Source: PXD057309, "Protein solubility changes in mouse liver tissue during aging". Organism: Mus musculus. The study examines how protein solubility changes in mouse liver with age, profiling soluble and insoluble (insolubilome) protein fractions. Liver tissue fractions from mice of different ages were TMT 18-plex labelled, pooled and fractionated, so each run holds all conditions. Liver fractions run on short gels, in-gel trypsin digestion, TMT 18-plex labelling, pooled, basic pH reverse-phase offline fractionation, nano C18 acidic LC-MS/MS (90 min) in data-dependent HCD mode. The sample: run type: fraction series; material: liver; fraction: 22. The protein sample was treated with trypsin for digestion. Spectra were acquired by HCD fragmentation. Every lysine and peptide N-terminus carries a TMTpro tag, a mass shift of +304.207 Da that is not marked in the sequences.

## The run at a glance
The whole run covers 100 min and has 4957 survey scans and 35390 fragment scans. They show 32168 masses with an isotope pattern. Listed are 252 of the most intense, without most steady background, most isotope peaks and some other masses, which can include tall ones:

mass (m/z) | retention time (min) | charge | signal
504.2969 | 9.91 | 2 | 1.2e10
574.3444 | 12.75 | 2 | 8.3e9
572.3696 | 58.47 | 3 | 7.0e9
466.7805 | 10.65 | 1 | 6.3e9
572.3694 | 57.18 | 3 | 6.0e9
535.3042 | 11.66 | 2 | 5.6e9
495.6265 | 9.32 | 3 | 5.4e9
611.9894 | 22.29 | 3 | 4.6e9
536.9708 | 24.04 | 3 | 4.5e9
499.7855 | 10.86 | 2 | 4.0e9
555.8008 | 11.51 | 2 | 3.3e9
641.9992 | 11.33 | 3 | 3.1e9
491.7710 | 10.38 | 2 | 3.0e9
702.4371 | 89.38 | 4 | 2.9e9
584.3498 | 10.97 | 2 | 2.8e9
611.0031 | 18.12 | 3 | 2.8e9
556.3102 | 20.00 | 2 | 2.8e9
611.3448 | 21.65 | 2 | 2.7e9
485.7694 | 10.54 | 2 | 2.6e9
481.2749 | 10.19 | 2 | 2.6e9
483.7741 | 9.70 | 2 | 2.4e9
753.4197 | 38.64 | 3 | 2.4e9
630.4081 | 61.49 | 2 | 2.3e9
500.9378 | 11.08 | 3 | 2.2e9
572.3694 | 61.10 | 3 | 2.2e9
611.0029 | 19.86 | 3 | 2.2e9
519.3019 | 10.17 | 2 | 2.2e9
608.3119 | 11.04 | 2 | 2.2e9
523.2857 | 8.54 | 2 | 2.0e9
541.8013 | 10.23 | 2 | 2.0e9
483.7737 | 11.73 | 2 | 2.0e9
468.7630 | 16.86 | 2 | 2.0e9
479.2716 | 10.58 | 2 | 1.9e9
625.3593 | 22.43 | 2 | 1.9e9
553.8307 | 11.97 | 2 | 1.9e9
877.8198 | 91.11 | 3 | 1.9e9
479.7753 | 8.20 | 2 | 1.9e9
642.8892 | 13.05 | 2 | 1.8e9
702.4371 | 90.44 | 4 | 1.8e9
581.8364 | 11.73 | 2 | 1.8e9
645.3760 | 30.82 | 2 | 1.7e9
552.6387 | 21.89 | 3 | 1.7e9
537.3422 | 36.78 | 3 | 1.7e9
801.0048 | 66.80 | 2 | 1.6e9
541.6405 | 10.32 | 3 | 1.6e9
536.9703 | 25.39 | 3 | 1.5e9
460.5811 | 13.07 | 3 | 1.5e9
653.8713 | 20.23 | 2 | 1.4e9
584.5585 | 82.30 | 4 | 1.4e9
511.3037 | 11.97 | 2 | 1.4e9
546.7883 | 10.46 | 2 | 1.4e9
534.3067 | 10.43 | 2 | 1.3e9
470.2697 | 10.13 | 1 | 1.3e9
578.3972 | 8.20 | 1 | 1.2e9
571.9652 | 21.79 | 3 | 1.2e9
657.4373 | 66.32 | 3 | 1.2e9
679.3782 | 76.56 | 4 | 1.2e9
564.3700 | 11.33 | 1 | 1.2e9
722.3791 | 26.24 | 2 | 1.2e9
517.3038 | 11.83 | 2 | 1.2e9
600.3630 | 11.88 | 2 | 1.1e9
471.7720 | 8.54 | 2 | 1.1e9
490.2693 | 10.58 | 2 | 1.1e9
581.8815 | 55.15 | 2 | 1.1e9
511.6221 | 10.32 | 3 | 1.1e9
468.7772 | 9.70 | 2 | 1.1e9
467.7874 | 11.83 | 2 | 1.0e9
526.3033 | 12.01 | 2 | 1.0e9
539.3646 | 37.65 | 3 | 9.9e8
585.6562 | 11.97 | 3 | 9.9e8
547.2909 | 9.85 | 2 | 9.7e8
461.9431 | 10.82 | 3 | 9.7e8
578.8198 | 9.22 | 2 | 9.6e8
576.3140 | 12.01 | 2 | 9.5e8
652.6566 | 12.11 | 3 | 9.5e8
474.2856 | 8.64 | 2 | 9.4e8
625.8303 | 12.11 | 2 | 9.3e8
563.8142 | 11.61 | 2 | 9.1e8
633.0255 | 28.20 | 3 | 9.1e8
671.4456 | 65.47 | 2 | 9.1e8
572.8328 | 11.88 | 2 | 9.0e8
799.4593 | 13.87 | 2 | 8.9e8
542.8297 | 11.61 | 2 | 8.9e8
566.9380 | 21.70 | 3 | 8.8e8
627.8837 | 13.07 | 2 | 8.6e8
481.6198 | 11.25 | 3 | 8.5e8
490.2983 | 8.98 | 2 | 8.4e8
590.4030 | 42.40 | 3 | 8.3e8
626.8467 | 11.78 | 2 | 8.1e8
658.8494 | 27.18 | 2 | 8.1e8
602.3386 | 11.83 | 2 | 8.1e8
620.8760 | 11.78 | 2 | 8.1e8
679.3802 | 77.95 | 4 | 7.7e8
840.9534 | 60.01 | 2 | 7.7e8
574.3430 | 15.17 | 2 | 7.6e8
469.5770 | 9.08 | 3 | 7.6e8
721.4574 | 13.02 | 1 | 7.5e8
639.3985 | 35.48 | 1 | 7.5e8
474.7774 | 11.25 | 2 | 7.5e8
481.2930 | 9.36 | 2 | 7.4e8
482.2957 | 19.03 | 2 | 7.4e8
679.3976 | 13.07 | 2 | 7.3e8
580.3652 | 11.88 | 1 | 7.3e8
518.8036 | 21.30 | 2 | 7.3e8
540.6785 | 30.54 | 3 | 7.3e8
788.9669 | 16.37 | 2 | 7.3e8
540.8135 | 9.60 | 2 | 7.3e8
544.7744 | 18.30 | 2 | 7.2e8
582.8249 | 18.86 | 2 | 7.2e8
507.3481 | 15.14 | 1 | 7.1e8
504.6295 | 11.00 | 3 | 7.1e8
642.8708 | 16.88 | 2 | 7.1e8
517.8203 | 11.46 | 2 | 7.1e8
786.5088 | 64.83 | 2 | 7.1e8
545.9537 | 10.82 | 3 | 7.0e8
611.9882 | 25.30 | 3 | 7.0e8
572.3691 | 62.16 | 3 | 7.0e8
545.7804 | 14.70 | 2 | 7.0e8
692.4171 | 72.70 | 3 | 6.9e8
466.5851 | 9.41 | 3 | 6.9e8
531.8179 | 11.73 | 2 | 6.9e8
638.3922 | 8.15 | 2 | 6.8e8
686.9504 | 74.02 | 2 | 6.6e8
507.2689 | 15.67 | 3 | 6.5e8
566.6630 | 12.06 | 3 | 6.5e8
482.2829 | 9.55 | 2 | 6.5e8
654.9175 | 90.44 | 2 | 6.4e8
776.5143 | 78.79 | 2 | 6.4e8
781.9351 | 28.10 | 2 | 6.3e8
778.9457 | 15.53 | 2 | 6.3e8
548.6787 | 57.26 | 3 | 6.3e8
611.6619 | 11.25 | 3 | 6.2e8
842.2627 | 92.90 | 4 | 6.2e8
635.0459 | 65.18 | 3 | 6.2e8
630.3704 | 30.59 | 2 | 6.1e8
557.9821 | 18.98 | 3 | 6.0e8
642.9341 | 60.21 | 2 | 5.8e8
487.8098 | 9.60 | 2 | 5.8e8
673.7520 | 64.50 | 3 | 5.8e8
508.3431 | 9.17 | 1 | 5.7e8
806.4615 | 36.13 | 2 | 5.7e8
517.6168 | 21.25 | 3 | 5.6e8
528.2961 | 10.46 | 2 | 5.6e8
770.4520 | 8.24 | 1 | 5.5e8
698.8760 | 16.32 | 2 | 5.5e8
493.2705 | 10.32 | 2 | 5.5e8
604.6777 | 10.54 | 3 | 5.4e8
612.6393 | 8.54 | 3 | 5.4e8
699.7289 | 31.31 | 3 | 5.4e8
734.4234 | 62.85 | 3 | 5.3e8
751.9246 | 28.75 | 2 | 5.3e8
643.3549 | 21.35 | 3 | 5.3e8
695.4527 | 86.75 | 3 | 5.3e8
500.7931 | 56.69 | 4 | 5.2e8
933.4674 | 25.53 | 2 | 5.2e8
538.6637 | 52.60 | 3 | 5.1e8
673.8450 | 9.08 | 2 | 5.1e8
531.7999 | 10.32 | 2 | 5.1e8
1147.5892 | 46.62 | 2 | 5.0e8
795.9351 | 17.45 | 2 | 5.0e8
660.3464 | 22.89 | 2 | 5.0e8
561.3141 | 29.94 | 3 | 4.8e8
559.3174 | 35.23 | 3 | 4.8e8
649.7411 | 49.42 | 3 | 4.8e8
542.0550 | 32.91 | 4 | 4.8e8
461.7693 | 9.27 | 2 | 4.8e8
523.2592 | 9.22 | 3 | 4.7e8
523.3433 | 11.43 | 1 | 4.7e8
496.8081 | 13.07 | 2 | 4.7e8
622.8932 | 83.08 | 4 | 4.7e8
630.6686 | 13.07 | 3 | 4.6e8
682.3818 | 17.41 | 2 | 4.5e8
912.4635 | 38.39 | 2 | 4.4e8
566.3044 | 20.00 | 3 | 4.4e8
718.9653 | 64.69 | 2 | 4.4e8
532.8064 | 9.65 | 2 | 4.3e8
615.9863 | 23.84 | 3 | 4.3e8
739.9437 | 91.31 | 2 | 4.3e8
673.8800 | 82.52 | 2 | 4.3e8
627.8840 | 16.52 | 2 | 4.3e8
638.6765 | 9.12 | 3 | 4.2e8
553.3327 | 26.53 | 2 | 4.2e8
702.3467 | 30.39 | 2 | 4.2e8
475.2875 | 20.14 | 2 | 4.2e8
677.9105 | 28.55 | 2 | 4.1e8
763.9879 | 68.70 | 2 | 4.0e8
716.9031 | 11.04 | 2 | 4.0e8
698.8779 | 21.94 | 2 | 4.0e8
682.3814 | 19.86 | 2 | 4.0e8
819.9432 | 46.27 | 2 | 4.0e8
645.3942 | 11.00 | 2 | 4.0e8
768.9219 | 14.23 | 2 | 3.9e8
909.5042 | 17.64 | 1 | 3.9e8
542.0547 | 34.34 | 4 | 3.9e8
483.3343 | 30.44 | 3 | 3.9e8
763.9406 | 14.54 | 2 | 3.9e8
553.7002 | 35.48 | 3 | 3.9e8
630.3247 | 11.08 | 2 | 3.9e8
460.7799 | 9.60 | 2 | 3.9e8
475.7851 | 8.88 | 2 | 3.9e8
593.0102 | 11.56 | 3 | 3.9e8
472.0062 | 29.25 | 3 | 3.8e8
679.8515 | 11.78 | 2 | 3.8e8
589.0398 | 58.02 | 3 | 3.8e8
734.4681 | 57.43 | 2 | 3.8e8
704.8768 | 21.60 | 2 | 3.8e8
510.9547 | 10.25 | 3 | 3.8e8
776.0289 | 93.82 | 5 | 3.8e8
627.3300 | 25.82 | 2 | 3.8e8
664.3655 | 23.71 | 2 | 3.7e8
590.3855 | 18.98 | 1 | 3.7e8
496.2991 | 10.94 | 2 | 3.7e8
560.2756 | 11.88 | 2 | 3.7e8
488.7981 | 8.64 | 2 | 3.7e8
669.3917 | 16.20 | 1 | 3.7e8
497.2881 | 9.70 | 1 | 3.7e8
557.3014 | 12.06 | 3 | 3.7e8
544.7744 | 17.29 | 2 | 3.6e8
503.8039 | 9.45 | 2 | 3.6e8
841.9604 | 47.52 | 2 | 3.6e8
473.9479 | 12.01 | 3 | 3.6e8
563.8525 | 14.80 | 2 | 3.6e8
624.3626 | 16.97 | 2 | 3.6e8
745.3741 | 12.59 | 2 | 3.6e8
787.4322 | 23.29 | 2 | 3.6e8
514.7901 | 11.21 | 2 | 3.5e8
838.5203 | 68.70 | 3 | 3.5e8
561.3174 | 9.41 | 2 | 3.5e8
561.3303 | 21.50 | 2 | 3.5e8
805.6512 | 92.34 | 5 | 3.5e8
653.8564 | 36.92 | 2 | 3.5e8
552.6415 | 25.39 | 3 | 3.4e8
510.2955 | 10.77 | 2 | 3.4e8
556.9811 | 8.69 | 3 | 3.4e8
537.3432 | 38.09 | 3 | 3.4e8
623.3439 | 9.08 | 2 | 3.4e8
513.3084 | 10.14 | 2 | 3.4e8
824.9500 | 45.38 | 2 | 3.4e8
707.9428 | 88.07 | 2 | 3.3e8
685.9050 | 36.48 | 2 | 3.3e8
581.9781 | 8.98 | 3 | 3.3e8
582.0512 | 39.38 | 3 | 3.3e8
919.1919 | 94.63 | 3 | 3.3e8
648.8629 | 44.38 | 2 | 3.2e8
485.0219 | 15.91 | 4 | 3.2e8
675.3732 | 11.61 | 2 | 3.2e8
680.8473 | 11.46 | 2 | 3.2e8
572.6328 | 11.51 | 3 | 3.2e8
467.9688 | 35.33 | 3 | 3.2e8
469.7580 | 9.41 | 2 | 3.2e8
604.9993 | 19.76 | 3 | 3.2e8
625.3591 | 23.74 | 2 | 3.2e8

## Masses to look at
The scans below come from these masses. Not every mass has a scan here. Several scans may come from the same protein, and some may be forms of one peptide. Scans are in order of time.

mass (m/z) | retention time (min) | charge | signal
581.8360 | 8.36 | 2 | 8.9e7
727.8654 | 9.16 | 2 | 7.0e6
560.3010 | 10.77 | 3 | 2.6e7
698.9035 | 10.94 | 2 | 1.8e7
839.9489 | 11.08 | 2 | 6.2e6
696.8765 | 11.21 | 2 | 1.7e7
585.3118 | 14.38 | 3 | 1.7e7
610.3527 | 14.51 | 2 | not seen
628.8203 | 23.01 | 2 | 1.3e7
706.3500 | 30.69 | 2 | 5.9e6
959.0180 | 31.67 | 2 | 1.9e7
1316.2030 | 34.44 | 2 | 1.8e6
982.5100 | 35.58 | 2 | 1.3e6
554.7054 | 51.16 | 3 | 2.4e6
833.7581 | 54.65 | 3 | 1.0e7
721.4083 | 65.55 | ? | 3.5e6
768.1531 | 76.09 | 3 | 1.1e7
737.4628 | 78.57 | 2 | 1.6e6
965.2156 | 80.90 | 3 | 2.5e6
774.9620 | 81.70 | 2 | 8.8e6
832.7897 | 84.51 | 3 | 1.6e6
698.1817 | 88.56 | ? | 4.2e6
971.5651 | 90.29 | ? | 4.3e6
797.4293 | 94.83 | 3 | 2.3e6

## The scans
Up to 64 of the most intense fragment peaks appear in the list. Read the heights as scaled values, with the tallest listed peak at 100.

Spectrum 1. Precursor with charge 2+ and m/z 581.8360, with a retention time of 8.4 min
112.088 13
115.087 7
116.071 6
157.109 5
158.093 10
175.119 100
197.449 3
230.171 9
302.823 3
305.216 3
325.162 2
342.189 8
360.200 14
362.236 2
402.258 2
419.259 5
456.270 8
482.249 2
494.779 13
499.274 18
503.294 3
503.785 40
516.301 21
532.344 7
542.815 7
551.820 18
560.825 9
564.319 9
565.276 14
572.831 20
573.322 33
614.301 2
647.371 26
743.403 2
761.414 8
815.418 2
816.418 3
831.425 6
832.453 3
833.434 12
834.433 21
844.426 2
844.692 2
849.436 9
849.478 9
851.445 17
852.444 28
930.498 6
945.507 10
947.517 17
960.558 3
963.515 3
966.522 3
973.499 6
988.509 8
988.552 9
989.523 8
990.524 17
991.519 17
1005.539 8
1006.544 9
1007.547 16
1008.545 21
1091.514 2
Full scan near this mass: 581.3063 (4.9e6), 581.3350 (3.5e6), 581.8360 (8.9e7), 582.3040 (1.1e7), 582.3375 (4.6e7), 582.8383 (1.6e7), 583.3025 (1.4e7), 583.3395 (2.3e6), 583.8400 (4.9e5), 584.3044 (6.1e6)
Top hit: GGLDNARR (prob. 0.99)
From: Glutamine synthetase (Glul, P15105)
Marked peaks: 112.088 (immonium R-NH3), 157.109 (y1-H2O), 158.093 (y1-NH3), 175.119 (y1), 305.216 (whole tag), 342.189 (NAR internal), 362.236 (b1), 402.258 (y3), 419.259 (b2), 494.779 (b7 2+), 499.274 (y4-NH3), 516.301 (y4), 532.344 (b3), 572.831 (precursor-H2O 2+), 573.322 (precursor-NH3 2+), 614.301 (y5-NH3), 647.371 (b4), 743.403 (b5-H2O), 761.414 (b5), 815.418 (b6-NH3), 832.453 (b6), 960.558 (a7), 988.552 (b7)

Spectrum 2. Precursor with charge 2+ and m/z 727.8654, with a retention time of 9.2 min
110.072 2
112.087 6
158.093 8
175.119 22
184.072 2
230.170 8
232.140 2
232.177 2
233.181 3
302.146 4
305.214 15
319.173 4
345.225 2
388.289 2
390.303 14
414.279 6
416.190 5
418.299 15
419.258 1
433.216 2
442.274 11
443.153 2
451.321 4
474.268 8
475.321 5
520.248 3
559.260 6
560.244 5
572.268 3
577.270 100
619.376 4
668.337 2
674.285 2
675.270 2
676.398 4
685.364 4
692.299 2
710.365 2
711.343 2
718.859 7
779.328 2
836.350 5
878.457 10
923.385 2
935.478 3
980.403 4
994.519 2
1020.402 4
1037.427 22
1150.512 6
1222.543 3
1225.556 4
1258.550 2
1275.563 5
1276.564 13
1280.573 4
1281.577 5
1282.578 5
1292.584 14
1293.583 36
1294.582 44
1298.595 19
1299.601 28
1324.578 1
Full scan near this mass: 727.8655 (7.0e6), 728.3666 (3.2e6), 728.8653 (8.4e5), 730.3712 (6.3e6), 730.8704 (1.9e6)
Top hit: IGGSGSDGSNSGR (prob. 0.99)
From: Protein-L-isoaspartate O-methyltransferase (Pcmt1, E0CYV0)
Marked peaks: 112.087 (immonium R-NH3), 158.093 (y1-NH3), 175.119 (y1), 232.140 (y2), 302.146 (y3-NH3), 305.214 (whole tag), 319.173 (y3), 390.303 (a1), 416.190 (y4-NH3), 418.299 (b1), 433.216 (y4), 475.321 (b2), 520.248 (y5), 559.260 (y6-H2O), 560.244 (y6-NH3), 577.270 (y6), 619.376 (b4), 674.285 (y7-H2O), 675.270 (y7-NH3), 676.398 (b5), 692.299 (y7), 718.859 (precursor-H2O 2+), 779.328 (y8), 836.350 (y9), 878.457 (b7), 923.385 (y10), 935.478 (b8), 980.403 (y11), 1020.402 (y12-NH3), 1037.427 (y12)

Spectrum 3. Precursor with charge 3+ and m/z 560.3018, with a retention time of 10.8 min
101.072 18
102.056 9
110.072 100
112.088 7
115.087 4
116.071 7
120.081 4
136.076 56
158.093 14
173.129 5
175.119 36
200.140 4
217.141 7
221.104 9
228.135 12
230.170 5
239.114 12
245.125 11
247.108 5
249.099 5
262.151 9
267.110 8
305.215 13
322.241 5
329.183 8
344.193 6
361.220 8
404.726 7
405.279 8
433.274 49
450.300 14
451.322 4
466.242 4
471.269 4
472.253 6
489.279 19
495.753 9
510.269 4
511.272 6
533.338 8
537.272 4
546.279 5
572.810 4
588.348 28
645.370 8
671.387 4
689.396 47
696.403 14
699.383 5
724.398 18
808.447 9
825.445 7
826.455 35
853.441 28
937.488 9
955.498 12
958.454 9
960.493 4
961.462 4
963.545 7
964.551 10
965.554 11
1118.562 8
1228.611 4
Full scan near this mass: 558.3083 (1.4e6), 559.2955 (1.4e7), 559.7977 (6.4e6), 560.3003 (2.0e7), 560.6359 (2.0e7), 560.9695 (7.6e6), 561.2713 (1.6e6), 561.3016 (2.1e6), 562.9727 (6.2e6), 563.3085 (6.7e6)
Top hit: QQYEHTVQVSR (prob. 0.99)
From: SEC14-like protein 2 (Sec14l2, Q99J08)
Marked peaks: 101.072 (immonium Q), 102.056 (immonium E), 110.072 (immonium H), 112.088 (immonium R-NH3), 136.076 (immonium Y), 158.093 (y1-NH3), 175.119 (y1), 200.140 (VQ-CO internal), 221.104 (HT-H2O internal), 228.135 (VQ internal), 239.114 (HT internal), 245.125 (y2-NH3), 249.099 (EH-H2O internal), 262.151 (y2), 267.110 (EH internal), 305.215 (whole tag), 329.183 (TVQ internal), 344.193 (y3-NH3), 361.220 (y3), 404.726 (y7-H2O 2+), 405.279 (a1), 433.274 (b1), 466.242 (HTVQ internal), 471.269 (y4-H2O), 472.253 (y4-NH3), 489.279 (y4), 495.753 (b5 2+), 533.338 (a2), 537.272 (b6-H2O 2+), 546.279 (b6 2+), 588.348 (y5), 671.387 (y6-H2O), 689.396 (y6), 696.403 (a3), 724.398 (b3), 808.447 (y7-H2O), 825.445 (a4), 826.455 (y7), 853.441 (b4), 937.488 (y8-H2O), 955.498 (y8), 1118.562 (y9), 1228.611 (y10-H2O)

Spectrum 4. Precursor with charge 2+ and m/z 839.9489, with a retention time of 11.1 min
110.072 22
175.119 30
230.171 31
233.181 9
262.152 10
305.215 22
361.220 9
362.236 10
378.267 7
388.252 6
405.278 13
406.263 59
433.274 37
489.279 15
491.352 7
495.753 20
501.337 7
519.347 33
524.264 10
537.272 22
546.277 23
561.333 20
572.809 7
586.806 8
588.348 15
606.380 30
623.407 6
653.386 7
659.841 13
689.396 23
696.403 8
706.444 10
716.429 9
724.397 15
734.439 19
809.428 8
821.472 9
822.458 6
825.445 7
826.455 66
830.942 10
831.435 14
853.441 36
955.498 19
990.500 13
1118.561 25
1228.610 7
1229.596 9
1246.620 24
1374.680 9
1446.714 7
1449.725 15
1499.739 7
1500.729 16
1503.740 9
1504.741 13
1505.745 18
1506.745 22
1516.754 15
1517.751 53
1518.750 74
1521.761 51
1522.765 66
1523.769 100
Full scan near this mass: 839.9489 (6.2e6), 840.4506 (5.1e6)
Same neutral mass as scan 3, at another charge and at about the same time. The peaks in common include that scan's y2, y3, y4, y5, y6, y7, y8 and y9.
Top hit: QQYEHTVQVSR (prob. 0.99)
From: SEC14-like protein 2 (Sec14l2, Q99J08)
Marked peaks: 110.072 (immonium H), 175.119 (y1), 262.152 (y2), 305.215 (whole tag), 361.220 (y3), 405.278 (a1), 433.274 (b1), 489.279 (y4), 495.753 (b5 2+), 537.272 (b6-H2O 2+), 546.277 (b6 2+), 561.333 (b2), 586.806 (b7-H2O 2+), 588.348 (y5), 659.841 (b8 2+), 689.396 (y6), 696.403 (a3), 724.397 (b3), 809.428 (y7-NH3), 825.445 (a4), 826.455 (y7), 830.942 (precursor-H2O 2+), 831.435 (precursor-NH3 2+), 853.441 (b4), 955.498 (y8), 990.500 (b5), 1118.561 (y9), 1228.610 (y10-H2O), 1229.596 (y10-NH3), 1246.620 (y10)

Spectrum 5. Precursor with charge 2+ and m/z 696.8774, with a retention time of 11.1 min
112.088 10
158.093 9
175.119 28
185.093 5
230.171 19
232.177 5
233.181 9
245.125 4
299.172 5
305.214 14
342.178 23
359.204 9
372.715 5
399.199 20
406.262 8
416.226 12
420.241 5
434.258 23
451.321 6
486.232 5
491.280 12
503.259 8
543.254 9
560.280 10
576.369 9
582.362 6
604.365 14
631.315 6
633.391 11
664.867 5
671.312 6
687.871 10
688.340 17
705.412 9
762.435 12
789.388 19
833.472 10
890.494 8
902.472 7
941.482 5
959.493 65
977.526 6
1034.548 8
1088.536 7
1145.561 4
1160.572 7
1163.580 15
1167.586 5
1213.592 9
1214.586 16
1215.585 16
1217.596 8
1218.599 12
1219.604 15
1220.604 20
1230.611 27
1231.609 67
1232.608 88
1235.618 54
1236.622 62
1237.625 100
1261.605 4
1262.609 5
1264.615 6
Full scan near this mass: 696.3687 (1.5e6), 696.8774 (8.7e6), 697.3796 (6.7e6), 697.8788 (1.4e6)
Top hit: EGLTGAGSGPSR (prob. 0.99)
From: DnaJ homolog subfamily B member 2 (Dnajb2, Q9QYI5)
Marked peaks: 112.088 (immonium R-NH3), 158.093 (y1-NH3), 175.119 (y1), 245.125 (y2-NH3), 305.214 (whole tag), 342.178 (y3-NH3), 359.204 (y3), 399.199 (y4-NH3), 406.262 (a1), 416.226 (y4), 434.258 (b1), 486.232 (y5-NH3), 491.280 (b2), 503.259 (y5), 543.254 (y6-NH3), 560.280 (y6), 576.369 (a3), 604.365 (b3), 631.315 (y7), 671.312 (y8-NH3), 687.871 (precursor-H2O 2+), 688.340 (y8), 705.412 (b4), 762.435 (b5), 789.388 (y9), 833.472 (b6), 890.494 (b7), 902.472 (y10), 941.482 (y11-H2O), 959.493 (y11), 977.526 (b8), 1034.548 (b9)

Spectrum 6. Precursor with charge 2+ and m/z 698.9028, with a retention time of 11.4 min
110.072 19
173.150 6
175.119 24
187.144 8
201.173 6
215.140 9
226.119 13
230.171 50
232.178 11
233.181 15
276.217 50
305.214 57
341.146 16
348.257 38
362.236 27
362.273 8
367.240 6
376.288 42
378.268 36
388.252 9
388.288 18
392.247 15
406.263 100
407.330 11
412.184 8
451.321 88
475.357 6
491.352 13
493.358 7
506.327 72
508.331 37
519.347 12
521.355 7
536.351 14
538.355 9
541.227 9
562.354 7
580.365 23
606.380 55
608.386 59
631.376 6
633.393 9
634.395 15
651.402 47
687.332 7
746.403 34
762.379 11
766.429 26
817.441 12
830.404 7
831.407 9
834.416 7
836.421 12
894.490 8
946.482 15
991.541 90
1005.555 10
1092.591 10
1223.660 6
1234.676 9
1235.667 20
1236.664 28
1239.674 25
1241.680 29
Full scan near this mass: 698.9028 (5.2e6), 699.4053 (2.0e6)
Top hit: TPQDAEK (prob. 0.99)
From: Perilipin-3 (Plin3, Q9DBG5)
Marked peaks: 305.214 (whole tag), 341.146 (PQD internal), 378.268 (a1), 406.263 (b1), 412.184 (PQDA internal), 451.321 (y1), 541.227 (PQDAE internal), 562.354 (y2-H2O), 580.365 (y2), 631.376 (b3), 633.393 (y3-H2O), 651.402 (y3), 746.403 (b4), 766.429 (y4), 817.441 (b5), 894.490 (y5), 946.482 (b6), 991.541 (y6)

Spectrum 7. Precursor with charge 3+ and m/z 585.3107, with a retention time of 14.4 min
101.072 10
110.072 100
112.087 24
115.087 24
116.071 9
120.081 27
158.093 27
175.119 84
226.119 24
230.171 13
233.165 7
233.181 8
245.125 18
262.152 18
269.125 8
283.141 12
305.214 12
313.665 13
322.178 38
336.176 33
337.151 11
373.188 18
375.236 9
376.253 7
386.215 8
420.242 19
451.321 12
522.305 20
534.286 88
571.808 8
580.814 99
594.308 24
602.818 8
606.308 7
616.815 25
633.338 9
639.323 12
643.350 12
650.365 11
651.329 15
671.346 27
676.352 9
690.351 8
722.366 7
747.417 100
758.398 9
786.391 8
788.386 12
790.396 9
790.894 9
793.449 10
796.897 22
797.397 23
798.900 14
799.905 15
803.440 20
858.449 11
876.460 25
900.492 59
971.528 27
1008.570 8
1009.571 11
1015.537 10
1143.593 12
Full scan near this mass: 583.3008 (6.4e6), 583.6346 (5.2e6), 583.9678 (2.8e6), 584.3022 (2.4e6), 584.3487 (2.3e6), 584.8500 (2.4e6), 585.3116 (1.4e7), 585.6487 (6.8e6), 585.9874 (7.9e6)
Top hit: SSDGAREPQFISR (prob. 0.99)
From: Vitronectin (Vtn, P29788)
Marked peaks: 101.072 (immonium Q), 112.087 (immonium R-NH3), 120.081 (immonium F), 158.093 (y1-NH3), 175.119 (y1), 226.119 (PQ internal), 245.125 (y2-NH3), 262.152 (y2), 305.214 (whole tag), 373.188 (PQF internal), 375.236 (y3), 522.305 (y4), 571.808 (y10-H2O 2+), 580.814 (y10 2+), 594.308 (b3), 616.815 (b9 2+), 633.338 (y5-NH3), 650.365 (y5), 651.329 (b4), 690.351 (b10 2+), 722.366 (b5), 747.417 (y6), 858.449 (y7-H2O), 876.460 (y7), 1015.537 (y8-NH3), 1143.593 (y10-NH3)
Another precursor seems to contribute: DNHLAPGQQTTLR [z=3] - 534.286 (b2), 671.346 (b3), 803.440 (y7), 900.492 (y8), 971.528 (y9)

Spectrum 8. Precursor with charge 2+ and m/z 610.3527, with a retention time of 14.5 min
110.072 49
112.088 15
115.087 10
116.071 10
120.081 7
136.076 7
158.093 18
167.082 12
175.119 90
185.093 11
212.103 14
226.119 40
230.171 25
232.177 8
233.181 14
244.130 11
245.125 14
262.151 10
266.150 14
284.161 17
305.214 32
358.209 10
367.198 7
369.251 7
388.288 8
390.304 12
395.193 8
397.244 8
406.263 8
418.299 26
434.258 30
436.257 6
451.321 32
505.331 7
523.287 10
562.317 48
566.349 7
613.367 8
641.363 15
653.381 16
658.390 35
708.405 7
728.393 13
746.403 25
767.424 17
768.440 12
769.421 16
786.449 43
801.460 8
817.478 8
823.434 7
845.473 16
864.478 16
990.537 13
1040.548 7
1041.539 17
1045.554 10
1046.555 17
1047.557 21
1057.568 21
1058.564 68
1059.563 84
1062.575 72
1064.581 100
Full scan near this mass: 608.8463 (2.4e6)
Top hit: EQPSVLSR (prob. 0.99)
From: Leucine zipper protein 1 (Luzp1, Q8R4U7)
Marked peaks: 112.088 (immonium R-NH3), 158.093 (y1-NH3), 175.119 (y1), 245.125 (y2-NH3), 262.151 (y2), 266.150 (PSV-H2O internal), 284.161 (PSV internal), 305.214 (whole tag), 358.209 (y3-NH3), 397.244 (PSVL internal), 406.263 (a1), 434.258 (b1), 562.317 (b2), 641.363 (b3-H2O), 658.390 (y6), 728.393 (b4-H2O), 746.403 (b4), 768.440 (y7-H2O), 769.421 (y7-NH3), 786.449 (y7), 817.478 (a5), 845.473 (b5)

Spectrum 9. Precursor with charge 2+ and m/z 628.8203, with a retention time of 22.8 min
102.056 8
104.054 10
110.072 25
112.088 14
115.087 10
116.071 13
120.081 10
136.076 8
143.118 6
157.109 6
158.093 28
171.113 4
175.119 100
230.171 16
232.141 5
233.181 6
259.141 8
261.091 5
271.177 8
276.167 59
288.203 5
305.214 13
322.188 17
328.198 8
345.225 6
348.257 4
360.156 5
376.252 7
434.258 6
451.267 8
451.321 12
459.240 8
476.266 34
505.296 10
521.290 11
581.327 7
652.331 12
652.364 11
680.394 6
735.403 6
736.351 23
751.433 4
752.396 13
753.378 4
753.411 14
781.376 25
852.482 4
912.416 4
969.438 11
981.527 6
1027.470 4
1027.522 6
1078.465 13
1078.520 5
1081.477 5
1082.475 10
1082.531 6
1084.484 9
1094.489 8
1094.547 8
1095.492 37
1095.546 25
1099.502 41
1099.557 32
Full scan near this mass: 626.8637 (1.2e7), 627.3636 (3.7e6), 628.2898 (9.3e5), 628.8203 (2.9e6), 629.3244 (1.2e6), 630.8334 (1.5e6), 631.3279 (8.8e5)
Top hit: SEMEMGLR (prob. 0.99)
From: Hexokinase-1 (Hk1, P17710)
Marked peaks: 102.056 (immonium E), 104.054 (immonium M), 112.088 (immonium R-NH3), 157.109 (y1-H2O), 158.093 (y1-NH3), 175.119 (y1), 271.177 (y2-NH3), 288.203 (y2), 305.214 (whole tag), 328.198 (y3-NH3), 345.225 (y3), 459.240 (y4-NH3), 476.266 (y4), 521.290 (b2), 652.331 (b3), 736.351 (y6), 753.378 (a4), 781.376 (b4), 912.416 (b5), 969.438 (b6)

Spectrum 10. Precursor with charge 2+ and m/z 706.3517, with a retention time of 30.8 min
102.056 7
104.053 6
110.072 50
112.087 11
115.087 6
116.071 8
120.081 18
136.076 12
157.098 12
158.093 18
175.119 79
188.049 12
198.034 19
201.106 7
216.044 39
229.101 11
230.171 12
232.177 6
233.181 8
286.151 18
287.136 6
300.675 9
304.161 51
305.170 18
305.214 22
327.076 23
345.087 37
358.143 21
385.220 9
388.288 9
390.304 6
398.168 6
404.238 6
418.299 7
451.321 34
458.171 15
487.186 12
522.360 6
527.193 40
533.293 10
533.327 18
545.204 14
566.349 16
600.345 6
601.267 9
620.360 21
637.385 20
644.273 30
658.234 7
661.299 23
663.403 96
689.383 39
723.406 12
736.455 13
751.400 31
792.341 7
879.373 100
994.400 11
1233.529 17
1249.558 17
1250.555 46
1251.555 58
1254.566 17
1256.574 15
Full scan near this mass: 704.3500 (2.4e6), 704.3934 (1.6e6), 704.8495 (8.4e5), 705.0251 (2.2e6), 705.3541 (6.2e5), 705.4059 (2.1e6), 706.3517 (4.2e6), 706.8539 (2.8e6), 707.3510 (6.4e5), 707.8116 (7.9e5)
Top hit: LDSMPMEER (prob. 0.99)
From: Protein SDA1 homolog (Sdad1, Q80UZ2)
Marked peaks: 102.056 (immonium E), 104.053 (immonium M), 112.087 (immonium R-NH3), 158.093 (y1-NH3), 175.119 (y1), 286.151 (y2-H2O), 287.136 (y2-NH3), 304.161 (y2), 305.214 (whole tag), 358.143 (PME internal), 390.304 (a1), 418.299 (b1), 487.186 (PMEE internal), 533.327 (b2), 620.360 (b3), 644.273 (y5-NH3), 661.299 (y5), 723.406 (a4), 751.400 (b4), 792.341 (y6), 879.373 (y7), 994.400 (y8)

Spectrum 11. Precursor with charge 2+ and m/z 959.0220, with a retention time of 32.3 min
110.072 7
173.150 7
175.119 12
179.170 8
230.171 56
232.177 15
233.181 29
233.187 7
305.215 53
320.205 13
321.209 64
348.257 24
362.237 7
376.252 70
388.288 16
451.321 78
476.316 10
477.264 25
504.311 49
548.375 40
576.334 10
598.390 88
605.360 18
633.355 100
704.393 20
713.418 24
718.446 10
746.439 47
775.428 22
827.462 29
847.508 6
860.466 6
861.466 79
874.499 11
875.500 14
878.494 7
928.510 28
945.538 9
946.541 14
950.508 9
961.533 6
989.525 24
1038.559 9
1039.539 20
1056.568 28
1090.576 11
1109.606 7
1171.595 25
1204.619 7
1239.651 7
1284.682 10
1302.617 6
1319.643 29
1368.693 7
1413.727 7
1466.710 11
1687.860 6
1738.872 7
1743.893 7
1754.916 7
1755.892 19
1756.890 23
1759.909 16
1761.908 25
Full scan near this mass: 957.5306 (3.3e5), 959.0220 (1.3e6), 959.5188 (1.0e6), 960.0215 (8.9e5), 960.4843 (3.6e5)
Top hit: AQEIDQTNDFK (prob. 0.99)
From: Isovaleryl-CoA dehydrogenase, mitochondrial (Ivd, Q9JHI5)
Marked peaks: 305.215 (whole tag), 348.257 (a1), 376.252 (b1), 451.321 (y1), 476.316 (a2), 504.311 (b2), 598.390 (y2), 605.360 (a3), 633.355 (b3), 713.418 (y3), 718.446 (a4), 746.439 (b4), 827.462 (y4), 861.466 (b5), 928.510 (y5), 950.508 (precursor-NH3 2+), 961.533 (a6), 989.525 (b6), 1038.559 (y6-H2O), 1039.539 (y6-NH3), 1056.568 (y6), 1090.576 (b7), 1171.595 (y7), 1204.619 (b8), 1284.682 (y8), 1302.617 (b9-NH3), 1319.643 (b9), 1413.727 (y9), 1466.710 (b10)

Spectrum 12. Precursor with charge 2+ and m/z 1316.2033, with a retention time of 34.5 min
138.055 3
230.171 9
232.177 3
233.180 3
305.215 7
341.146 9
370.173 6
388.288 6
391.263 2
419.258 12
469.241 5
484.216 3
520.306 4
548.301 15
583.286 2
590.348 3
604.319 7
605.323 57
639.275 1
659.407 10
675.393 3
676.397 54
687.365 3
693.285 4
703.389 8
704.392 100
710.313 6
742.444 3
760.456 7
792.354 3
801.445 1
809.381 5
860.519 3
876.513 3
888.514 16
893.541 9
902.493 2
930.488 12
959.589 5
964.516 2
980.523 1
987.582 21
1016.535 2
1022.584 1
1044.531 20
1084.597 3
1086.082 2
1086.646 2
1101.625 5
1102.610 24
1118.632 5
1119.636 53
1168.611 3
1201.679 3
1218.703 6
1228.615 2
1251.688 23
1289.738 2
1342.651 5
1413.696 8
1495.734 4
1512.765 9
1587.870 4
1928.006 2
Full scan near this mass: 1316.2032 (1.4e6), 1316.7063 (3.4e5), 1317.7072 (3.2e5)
Top hit: NEGVPENPSNAVPEKTQVN (prob. 0.99)
From: Small ribosomal subunit protein uS15m (Mrps15, Q9DC71)
Marked peaks: 305.215 (whole tag), 341.146 (PEN internal), 370.173 (PSNA internal), 391.263 (a1), 419.258 (b1), 469.241 (PSNAV internal), 520.306 (a2), 548.301 (b2), 605.323 (b3), 639.275 (PENPSN internal), 659.407 (PEK internal), 676.397 (a4), 687.365 (b4-NH3), 704.392 (b4), 760.456 (PEKT internal), 801.445 (b5), 876.513 (y5-NH3), 888.514 (PEKTQ internal), 893.541 (y5), 902.493 (a6), 930.488 (b6), 964.516 (y15 2+), 987.582 (PEKTQV internal), 1016.535 (a7), 1022.584 (y6), 1044.531 (b7), 1086.082 (b15 2+), 1101.625 (y7-H2O), 1102.610 (y7-NH3), 1119.636 (y7), 1201.679 (y8-NH3), 1218.703 (y8), 1228.615 (b9), 1289.738 (y9), 1342.651 (b10), 1413.696 (b11), 1495.734 (b12-NH3), 1512.765 (b12), 1587.870 (y12), 1928.006 (y15)

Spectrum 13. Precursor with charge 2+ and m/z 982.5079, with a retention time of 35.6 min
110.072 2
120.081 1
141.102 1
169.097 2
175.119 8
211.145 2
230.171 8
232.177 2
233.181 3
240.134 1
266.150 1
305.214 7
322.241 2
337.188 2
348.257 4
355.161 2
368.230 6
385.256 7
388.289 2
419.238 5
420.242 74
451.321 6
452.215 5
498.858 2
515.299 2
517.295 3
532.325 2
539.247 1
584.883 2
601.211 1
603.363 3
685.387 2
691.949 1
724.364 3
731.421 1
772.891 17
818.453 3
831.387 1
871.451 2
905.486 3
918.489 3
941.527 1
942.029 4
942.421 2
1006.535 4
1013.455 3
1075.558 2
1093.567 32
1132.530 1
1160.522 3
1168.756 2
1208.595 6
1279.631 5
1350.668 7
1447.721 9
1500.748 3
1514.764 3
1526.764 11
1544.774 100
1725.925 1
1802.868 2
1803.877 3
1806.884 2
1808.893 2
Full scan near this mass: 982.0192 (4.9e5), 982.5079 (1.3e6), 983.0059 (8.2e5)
Top hit: DPPAADSTSSQAFPLR (prob. 0.99)
From: Gag protein (Q6YIY0)
Marked peaks: 120.081 (immonium F), 141.102 (PA-CO internal), 169.097 (PA internal), 175.119 (y1), 211.145 (PL internal), 240.134 (PAA internal), 266.150 (PPA internal), 305.214 (whole tag), 337.188 (PPAA internal), 355.161 (PAAD internal), 368.230 (y3-NH3), 385.256 (y3), 420.242 (b1), 452.215 (PPAAD internal), 515.299 (y4-NH3), 517.295 (b2), 532.325 (y4), 539.247 (PPAADS internal), 603.363 (y5), 685.387 (b4), 724.364 (y14 2+), 731.421 (y6), 772.891 (y15 2+), 818.453 (y7), 871.451 (b6), 905.486 (y8), 1006.535 (y9), 1075.558 (y10-H2O), 1093.567 (y10), 1208.595 (y11), 1279.631 (y12), 1350.668 (y13), 1447.721 (y14), 1526.764 (y15-H2O), 1544.774 (y15)

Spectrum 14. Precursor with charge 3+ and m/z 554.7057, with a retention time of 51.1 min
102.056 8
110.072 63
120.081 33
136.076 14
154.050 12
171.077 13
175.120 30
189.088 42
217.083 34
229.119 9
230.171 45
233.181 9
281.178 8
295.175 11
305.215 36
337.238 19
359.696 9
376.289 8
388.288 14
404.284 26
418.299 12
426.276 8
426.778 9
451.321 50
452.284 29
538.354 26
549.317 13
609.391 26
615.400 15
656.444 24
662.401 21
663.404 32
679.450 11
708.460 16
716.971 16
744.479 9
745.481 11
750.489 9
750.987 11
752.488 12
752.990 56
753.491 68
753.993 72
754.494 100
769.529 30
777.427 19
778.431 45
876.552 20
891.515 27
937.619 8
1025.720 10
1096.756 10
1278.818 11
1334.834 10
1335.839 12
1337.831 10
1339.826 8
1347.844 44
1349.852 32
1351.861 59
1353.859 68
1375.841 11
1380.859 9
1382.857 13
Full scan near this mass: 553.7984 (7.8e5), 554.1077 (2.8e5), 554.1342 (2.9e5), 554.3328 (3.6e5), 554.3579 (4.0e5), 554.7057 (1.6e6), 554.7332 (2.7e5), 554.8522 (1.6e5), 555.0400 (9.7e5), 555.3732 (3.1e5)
Top hit: VLRLPAVASK (prob. 0.99)
From: Phosphoribosylformylglycinamidine synthase (Pfas, Q5SUR0)
Marked peaks: 305.215 (whole tag), 337.238 (b3 2+), 376.289 (a1), 404.284 (b1), 451.321 (y1), 538.354 (y2), 609.391 (y3), 656.444 (b3-NH3), 708.460 (y4), 769.529 (b4-NH3), 876.552 (y6), 937.619 (b6-NH3)

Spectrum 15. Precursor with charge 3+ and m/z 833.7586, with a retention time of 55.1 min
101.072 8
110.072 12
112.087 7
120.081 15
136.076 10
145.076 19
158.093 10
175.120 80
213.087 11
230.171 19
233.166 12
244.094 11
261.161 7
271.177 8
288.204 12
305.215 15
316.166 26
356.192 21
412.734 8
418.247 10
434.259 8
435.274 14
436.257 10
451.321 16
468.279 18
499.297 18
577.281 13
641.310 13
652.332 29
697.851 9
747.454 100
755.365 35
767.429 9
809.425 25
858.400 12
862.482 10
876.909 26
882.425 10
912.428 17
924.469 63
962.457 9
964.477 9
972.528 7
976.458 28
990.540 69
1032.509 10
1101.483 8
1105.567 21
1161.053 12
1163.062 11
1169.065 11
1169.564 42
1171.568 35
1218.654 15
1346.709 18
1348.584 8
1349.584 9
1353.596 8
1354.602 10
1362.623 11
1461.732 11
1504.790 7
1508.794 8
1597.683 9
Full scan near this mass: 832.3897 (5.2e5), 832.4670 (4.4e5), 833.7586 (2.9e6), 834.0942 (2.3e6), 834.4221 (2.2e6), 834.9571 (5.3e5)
Top hit: MTDTERDQIDQDAQIFIR (prob. 0.99)
From: Syntaxin-18 (Stx18, Q8VDS8)
Marked peaks: 101.072 (immonium Q), 112.087 (immonium R-NH3), 120.081 (immonium F), 158.093 (y1-NH3), 175.120 (y1), 233.166 (IF-CO internal), 244.094 (DQ internal), 261.161 (IF internal), 271.177 (y2-NH3), 288.204 (y2), 305.215 (whole tag), 418.247 (y3-NH3), 435.274 (y3), 436.257 (b1), 577.281 (b7 2+), 641.310 (b8 2+), 652.332 (b3), 697.851 (b9 2+), 747.454 (y6), 755.365 (b10 2+), 809.425 (y13 2+), 862.482 (y7), 876.909 (b12 2+), 882.425 (b5), 912.428 (b13 2+), 924.469 (y15 2+), 972.528 (y8-H2O), 976.458 (b14 2+), 990.540 (y8), 1032.509 (y17 2+), 1105.567 (y9), 1218.654 (y10), 1346.709 (y11), 1461.732 (y12)

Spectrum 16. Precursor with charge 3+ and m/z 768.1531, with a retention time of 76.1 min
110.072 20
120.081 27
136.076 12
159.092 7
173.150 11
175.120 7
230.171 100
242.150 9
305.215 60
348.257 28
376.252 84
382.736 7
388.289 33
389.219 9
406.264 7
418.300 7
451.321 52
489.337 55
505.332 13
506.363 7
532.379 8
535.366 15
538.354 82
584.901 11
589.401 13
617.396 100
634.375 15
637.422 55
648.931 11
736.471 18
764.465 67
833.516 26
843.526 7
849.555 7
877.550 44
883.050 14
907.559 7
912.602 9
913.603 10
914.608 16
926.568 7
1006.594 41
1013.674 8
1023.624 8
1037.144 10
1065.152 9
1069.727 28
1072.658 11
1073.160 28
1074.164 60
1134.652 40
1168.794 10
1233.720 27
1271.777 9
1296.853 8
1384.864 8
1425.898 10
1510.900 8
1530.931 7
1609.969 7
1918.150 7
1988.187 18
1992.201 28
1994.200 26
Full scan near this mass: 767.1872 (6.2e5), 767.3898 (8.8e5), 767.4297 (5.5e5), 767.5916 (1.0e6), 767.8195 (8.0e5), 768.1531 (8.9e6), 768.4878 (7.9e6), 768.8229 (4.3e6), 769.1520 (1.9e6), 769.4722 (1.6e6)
Top hit: ALQFLEQVKVSK (prob. 0.99)
From: T-complex protein 1 subunit zeta (Cct6a, P80317)
Marked peaks: 120.081 (immonium F), 242.150 (LQ internal), 305.215 (whole tag), 348.257 (a1), 376.252 (b1), 389.219 (LQF internal), 451.321 (y1), 489.337 (b2), 532.379 (VK internal), 535.366 (y4 2+), 538.354 (y2), 584.901 (y5 2+), 589.401 (a3), 617.396 (b3), 637.422 (y3), 648.931 (y6 2+), 736.471 (a4), 764.465 (b4), 833.516 (b9 2+), 843.526 (y9 2+), 849.555 (a5), 877.550 (b5), 883.050 (b10 2+), 907.559 (y10 2+), 926.568 (b11 2+), 1006.594 (b6), 1069.727 (y4), 1134.652 (b7), 1168.794 (y5), 1233.720 (b8), 1296.853 (y6), 1425.898 (y7)

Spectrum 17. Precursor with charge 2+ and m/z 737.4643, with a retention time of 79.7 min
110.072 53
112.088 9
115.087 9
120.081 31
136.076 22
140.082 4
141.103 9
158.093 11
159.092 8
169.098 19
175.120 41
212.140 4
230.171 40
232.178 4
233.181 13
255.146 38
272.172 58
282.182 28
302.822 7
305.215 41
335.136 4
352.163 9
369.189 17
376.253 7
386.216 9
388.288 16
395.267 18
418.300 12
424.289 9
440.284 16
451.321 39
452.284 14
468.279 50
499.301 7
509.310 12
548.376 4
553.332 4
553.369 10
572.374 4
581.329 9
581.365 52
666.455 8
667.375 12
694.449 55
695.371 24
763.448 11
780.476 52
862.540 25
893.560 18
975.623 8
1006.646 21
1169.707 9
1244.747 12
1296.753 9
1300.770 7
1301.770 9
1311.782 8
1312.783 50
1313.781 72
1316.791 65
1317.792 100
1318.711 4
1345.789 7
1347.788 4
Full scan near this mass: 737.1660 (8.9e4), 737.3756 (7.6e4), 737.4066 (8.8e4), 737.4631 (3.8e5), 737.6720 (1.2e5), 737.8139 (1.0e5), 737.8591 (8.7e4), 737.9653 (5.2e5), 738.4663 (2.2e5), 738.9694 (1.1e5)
Top hit: YLLPAILNPR (prob. 0.99)
From: von Willebrand factor A domain-containing protein 5A (Vwa5a, Q99KC8)
Marked peaks: 112.088 (immonium R-NH3), 136.076 (immonium Y), 158.093 (y1-NH3), 175.120 (y1), 255.146 (y2-NH3), 272.172 (y2), 282.182 (LPA internal), 305.215 (whole tag), 369.189 (y3-NH3), 386.216 (y3), 395.267 (LLPA internal), 440.284 (a1), 468.279 (b1), 499.301 (y4), 509.310 (PAILN internal), 553.369 (a2), 581.365 (b2), 666.455 (a3), 694.449 (b3), 763.448 (y7-NH3), 780.476 (y7), 862.540 (b5), 893.560 (y8), 975.623 (b6), 1006.646 (y9)

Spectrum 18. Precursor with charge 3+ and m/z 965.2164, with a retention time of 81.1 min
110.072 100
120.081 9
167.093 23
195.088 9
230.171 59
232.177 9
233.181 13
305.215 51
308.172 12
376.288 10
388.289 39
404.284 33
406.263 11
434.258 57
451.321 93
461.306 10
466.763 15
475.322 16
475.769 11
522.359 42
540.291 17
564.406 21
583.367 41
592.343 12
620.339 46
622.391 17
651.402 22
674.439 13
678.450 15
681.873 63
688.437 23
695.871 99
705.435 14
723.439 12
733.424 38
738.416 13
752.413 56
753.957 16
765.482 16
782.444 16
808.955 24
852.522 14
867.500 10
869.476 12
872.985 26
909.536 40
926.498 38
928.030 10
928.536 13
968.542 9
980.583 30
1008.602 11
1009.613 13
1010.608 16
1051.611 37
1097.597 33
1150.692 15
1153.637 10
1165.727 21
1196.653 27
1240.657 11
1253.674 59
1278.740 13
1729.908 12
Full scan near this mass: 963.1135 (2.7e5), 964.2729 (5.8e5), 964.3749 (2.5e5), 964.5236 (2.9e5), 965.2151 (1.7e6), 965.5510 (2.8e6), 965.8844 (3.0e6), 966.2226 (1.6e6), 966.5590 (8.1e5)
Top hit: EWIKPIMFSGGIGSMEAK (prob. 0.99)
From: Phosphoribosylformylglycinamidine synthase (Pfas, Q5SUR0)
Marked peaks: 120.081 (immonium F), 305.215 (whole tag), 406.263 (a1), 434.258 (b1), 451.321 (y1), 522.359 (y2), 540.291 (y8-NH3 2+), 583.367 (b4 2+), 592.343 (a2), 620.339 (b2), 651.402 (y3), 688.437 (b6 2+), 705.435 (a3), 733.424 (b3), 753.957 (b7 2+), 782.444 (y4), 869.476 (y5), 926.498 (y6), 928.030 (b11 2+), 928.536 (b11 2+ isotope), 1165.727 (b4), 1240.657 (y10)
Another precursor seems to contribute: VAFTGSTEVGHLIQVAAGSSNLK [z=3] - 475.322 (b2), 564.406 (y2), 622.391 (b3), 678.450 (y3), 723.439 (b4), 765.482 (y4), 909.536 (y6), 968.542 (b7), 1051.611 (y8), 1196.653 (b9), 1253.674 (b10), 1278.740 (y10)

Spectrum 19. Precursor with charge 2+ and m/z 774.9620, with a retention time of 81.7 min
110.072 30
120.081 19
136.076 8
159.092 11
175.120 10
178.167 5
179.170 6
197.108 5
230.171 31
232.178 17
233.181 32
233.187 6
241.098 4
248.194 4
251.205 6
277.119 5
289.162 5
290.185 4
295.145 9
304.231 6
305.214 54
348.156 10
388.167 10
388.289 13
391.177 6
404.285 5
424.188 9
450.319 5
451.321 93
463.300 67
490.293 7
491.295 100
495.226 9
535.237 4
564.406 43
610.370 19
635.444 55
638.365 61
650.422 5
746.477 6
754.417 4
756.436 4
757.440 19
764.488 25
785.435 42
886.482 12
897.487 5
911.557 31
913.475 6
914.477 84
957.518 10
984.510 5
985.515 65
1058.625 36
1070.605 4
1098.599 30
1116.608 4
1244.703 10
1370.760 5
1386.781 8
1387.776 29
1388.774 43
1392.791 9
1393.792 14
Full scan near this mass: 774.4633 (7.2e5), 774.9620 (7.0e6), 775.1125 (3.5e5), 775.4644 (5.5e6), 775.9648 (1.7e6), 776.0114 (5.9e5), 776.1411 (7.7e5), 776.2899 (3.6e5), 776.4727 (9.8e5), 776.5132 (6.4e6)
Top hit: WFFEALK (prob. 0.99)
From: TLC domain-containing protein 4 (Tlcd4, Q8CGF5)
Marked peaks: 120.081 (immonium F), 159.092 (immonium W), 277.119 (FE internal), 295.145 (FF internal), 305.214 (whole tag), 348.156 (FEA internal), 424.188 (FFE internal), 451.321 (y1), 463.300 (a1), 491.295 (b1), 495.226 (FFEA internal), 564.406 (y2), 610.370 (a2), 635.444 (y3), 638.365 (b2), 746.477 (y4-H2O), 757.440 (a3), 764.488 (y4), 785.435 (b3), 886.482 (a4), 911.557 (y5), 914.477 (b4), 957.518 (a5), 985.515 (b5), 1058.625 (y6), 1070.605 (a6), 1098.599 (b6)

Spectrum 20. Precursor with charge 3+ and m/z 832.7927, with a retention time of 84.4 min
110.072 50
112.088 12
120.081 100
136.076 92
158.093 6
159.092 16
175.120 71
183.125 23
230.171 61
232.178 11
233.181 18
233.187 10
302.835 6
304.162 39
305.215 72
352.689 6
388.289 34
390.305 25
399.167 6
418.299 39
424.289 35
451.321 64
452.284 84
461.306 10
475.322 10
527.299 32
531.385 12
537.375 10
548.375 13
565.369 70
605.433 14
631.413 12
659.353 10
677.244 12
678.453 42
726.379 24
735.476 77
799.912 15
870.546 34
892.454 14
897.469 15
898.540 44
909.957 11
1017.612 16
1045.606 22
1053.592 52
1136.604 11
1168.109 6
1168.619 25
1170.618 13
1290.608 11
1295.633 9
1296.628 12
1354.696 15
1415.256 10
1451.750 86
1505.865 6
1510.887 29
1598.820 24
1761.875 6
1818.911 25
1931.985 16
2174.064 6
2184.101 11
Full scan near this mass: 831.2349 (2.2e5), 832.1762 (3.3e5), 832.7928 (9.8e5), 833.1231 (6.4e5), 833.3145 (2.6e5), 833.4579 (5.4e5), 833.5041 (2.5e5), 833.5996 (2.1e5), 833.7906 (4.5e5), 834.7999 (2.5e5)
Top hit: FLLGYFPWDSTKEER (prob. 0.99)
From: TBC1 domain family member 15 (Tbc1d15, Q9CXF4)
Marked peaks: 112.088 (immonium R-NH3), 120.081 (immonium F), 136.076 (immonium Y), 158.093 (y1-NH3), 159.092 (immonium W), 175.120 (y1), 304.162 (y2), 305.215 (whole tag), 399.167 (PWD internal), 424.289 (a1), 452.284 (b1), 527.299 (y6 2+), 537.375 (a2), 565.369 (b2), 678.453 (b3), 726.379 (y9 2+), 735.476 (b4), 799.912 (y10 2+), 870.546 (a5), 898.540 (b5), 909.957 (y12 2+), 1017.612 (a6), 1045.606 (b6), 1053.592 (y6), 1168.619 (y7), 1354.696 (y8), 1451.750 (y9), 1598.820 (y10), 1761.875 (y11), 1818.911 (y12), 1931.985 (y13)

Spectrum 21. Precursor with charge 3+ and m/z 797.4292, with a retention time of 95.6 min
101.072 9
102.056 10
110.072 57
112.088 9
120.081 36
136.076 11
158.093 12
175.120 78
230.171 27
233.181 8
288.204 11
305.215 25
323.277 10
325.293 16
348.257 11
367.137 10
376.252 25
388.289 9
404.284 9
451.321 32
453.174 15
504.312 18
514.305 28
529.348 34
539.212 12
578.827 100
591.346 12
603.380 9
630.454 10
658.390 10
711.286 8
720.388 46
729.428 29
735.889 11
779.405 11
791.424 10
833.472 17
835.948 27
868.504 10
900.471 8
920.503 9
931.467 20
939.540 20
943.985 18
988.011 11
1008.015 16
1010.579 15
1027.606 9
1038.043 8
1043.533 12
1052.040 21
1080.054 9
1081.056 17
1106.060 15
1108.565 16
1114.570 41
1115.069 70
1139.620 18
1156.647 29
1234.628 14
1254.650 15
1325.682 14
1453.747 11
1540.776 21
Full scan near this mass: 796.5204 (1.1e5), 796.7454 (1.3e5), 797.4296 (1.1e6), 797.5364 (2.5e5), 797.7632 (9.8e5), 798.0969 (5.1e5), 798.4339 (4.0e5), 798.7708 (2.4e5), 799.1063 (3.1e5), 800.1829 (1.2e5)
Top hit: AQSELSGAADEAARAEIQIR (prob. 0.99)
From: ATP synthase F(1) complex subunit delta, mitochondrial (Atp5f1d, Q9D3D9)
Marked peaks: 101.072 (immonium Q), 102.056 (immonium E), 112.088 (immonium R-NH3), 158.093 (y1-NH3), 175.120 (y1), 288.204 (y2), 305.215 (whole tag), 348.257 (a1), 376.252 (b1), 504.312 (b2), 514.305 (y9 2+), 529.348 (y4), 578.827 (y10 2+), 591.346 (b3), 658.390 (y5), 720.388 (b4), 729.428 (y6), 735.889 (y14 2+), 779.405 (y15 2+), 791.424 (precursor-H2O 3+), 833.472 (b5), 835.948 (y16 2+), 868.504 (y7-NH3), 900.471 (y17 2+), 920.503 (b6), 931.467 (b16 2+), 939.540 (y8-NH3), 943.985 (y18 2+), 988.011 (b17 2+), 1008.015 (y19 2+), 1010.579 (y9-NH3), 1027.606 (y9), 1043.533 (b18-NH3 2+), 1052.040 (b18 2+), 1139.620 (y10-NH3), 1156.647 (y10), 1234.628 (b10), 1254.650 (y11-NH3), 1325.682 (y12-NH3), 1453.747 (y14-NH3), 1540.776 (y15-NH3)

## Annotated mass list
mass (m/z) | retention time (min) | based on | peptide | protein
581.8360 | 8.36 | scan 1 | GGLDNARR | Glul
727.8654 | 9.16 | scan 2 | IGGSGSDGSNSGR | Pcmt1
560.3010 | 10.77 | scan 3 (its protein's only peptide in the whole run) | QQYEHTVQVSR | Sec14l2 (rests on one peptide)
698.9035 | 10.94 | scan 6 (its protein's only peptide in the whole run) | TPQDAEK | Plin3 (rests on one peptide)
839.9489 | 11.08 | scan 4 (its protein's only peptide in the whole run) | QQYEHTVQVSR | Sec14l2 (rests on one peptide)
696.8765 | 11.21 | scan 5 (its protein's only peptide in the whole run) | EGLTGAGSGPSR | Dnajb2 (rests on one peptide)
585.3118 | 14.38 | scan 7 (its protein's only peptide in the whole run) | SSDGAREPQFISR | Vtn (rests on one peptide)
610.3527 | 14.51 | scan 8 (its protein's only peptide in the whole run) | EQPSVLSR | Luzp1 (rests on one peptide)
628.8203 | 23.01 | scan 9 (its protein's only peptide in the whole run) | SEMEMGLR | Hk1 (rests on one peptide)
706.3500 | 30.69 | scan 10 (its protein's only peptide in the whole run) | LDSMPMEER | Sdad1 (rests on one peptide)
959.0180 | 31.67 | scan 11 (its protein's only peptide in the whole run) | AQEIDQTNDFK | Ivd (rests on one peptide)
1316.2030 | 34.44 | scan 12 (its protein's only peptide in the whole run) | NEGVPENPSNAVPEKTQVN | Mrps15 (rests on one peptide)
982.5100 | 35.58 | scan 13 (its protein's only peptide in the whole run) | DPPAADSTSSQAFPLR | Gag protein (Q6YIY0) (rests on one peptide)
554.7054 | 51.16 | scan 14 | VLRLPAVASK | Pfas
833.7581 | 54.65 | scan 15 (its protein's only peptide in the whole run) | MTDTERDQIDQDAQIFIR | Stx18 (rests on one peptide)
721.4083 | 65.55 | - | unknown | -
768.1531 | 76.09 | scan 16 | ALQFLEQVKVSK | Cct6a
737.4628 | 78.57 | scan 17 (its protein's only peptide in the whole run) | YLLPAILNPR | Vwa5a (rests on one peptide)
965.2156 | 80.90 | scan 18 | EWIKPIMFSGGIGSMEAK | Pfas
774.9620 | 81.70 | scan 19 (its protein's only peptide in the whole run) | WFFEALK | Tlcd4 (rests on one peptide)
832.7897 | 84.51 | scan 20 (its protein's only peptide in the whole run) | FLLGYFPWDSTKEER | Tbc1d15 (rests on one peptide)
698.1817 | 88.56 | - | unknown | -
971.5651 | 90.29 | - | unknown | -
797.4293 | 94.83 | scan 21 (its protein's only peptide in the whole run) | AQSELSGAADEAARAEIQIR | Atp5f1d (rests on one peptide)

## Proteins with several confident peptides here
- Scans 14 and 18: 2 peptides of Phosphoribosylformylglycinamidine synthase (Pfas, Q5SUR0). These scans cover residues 419-436 and 667-676 of its 1337 residues.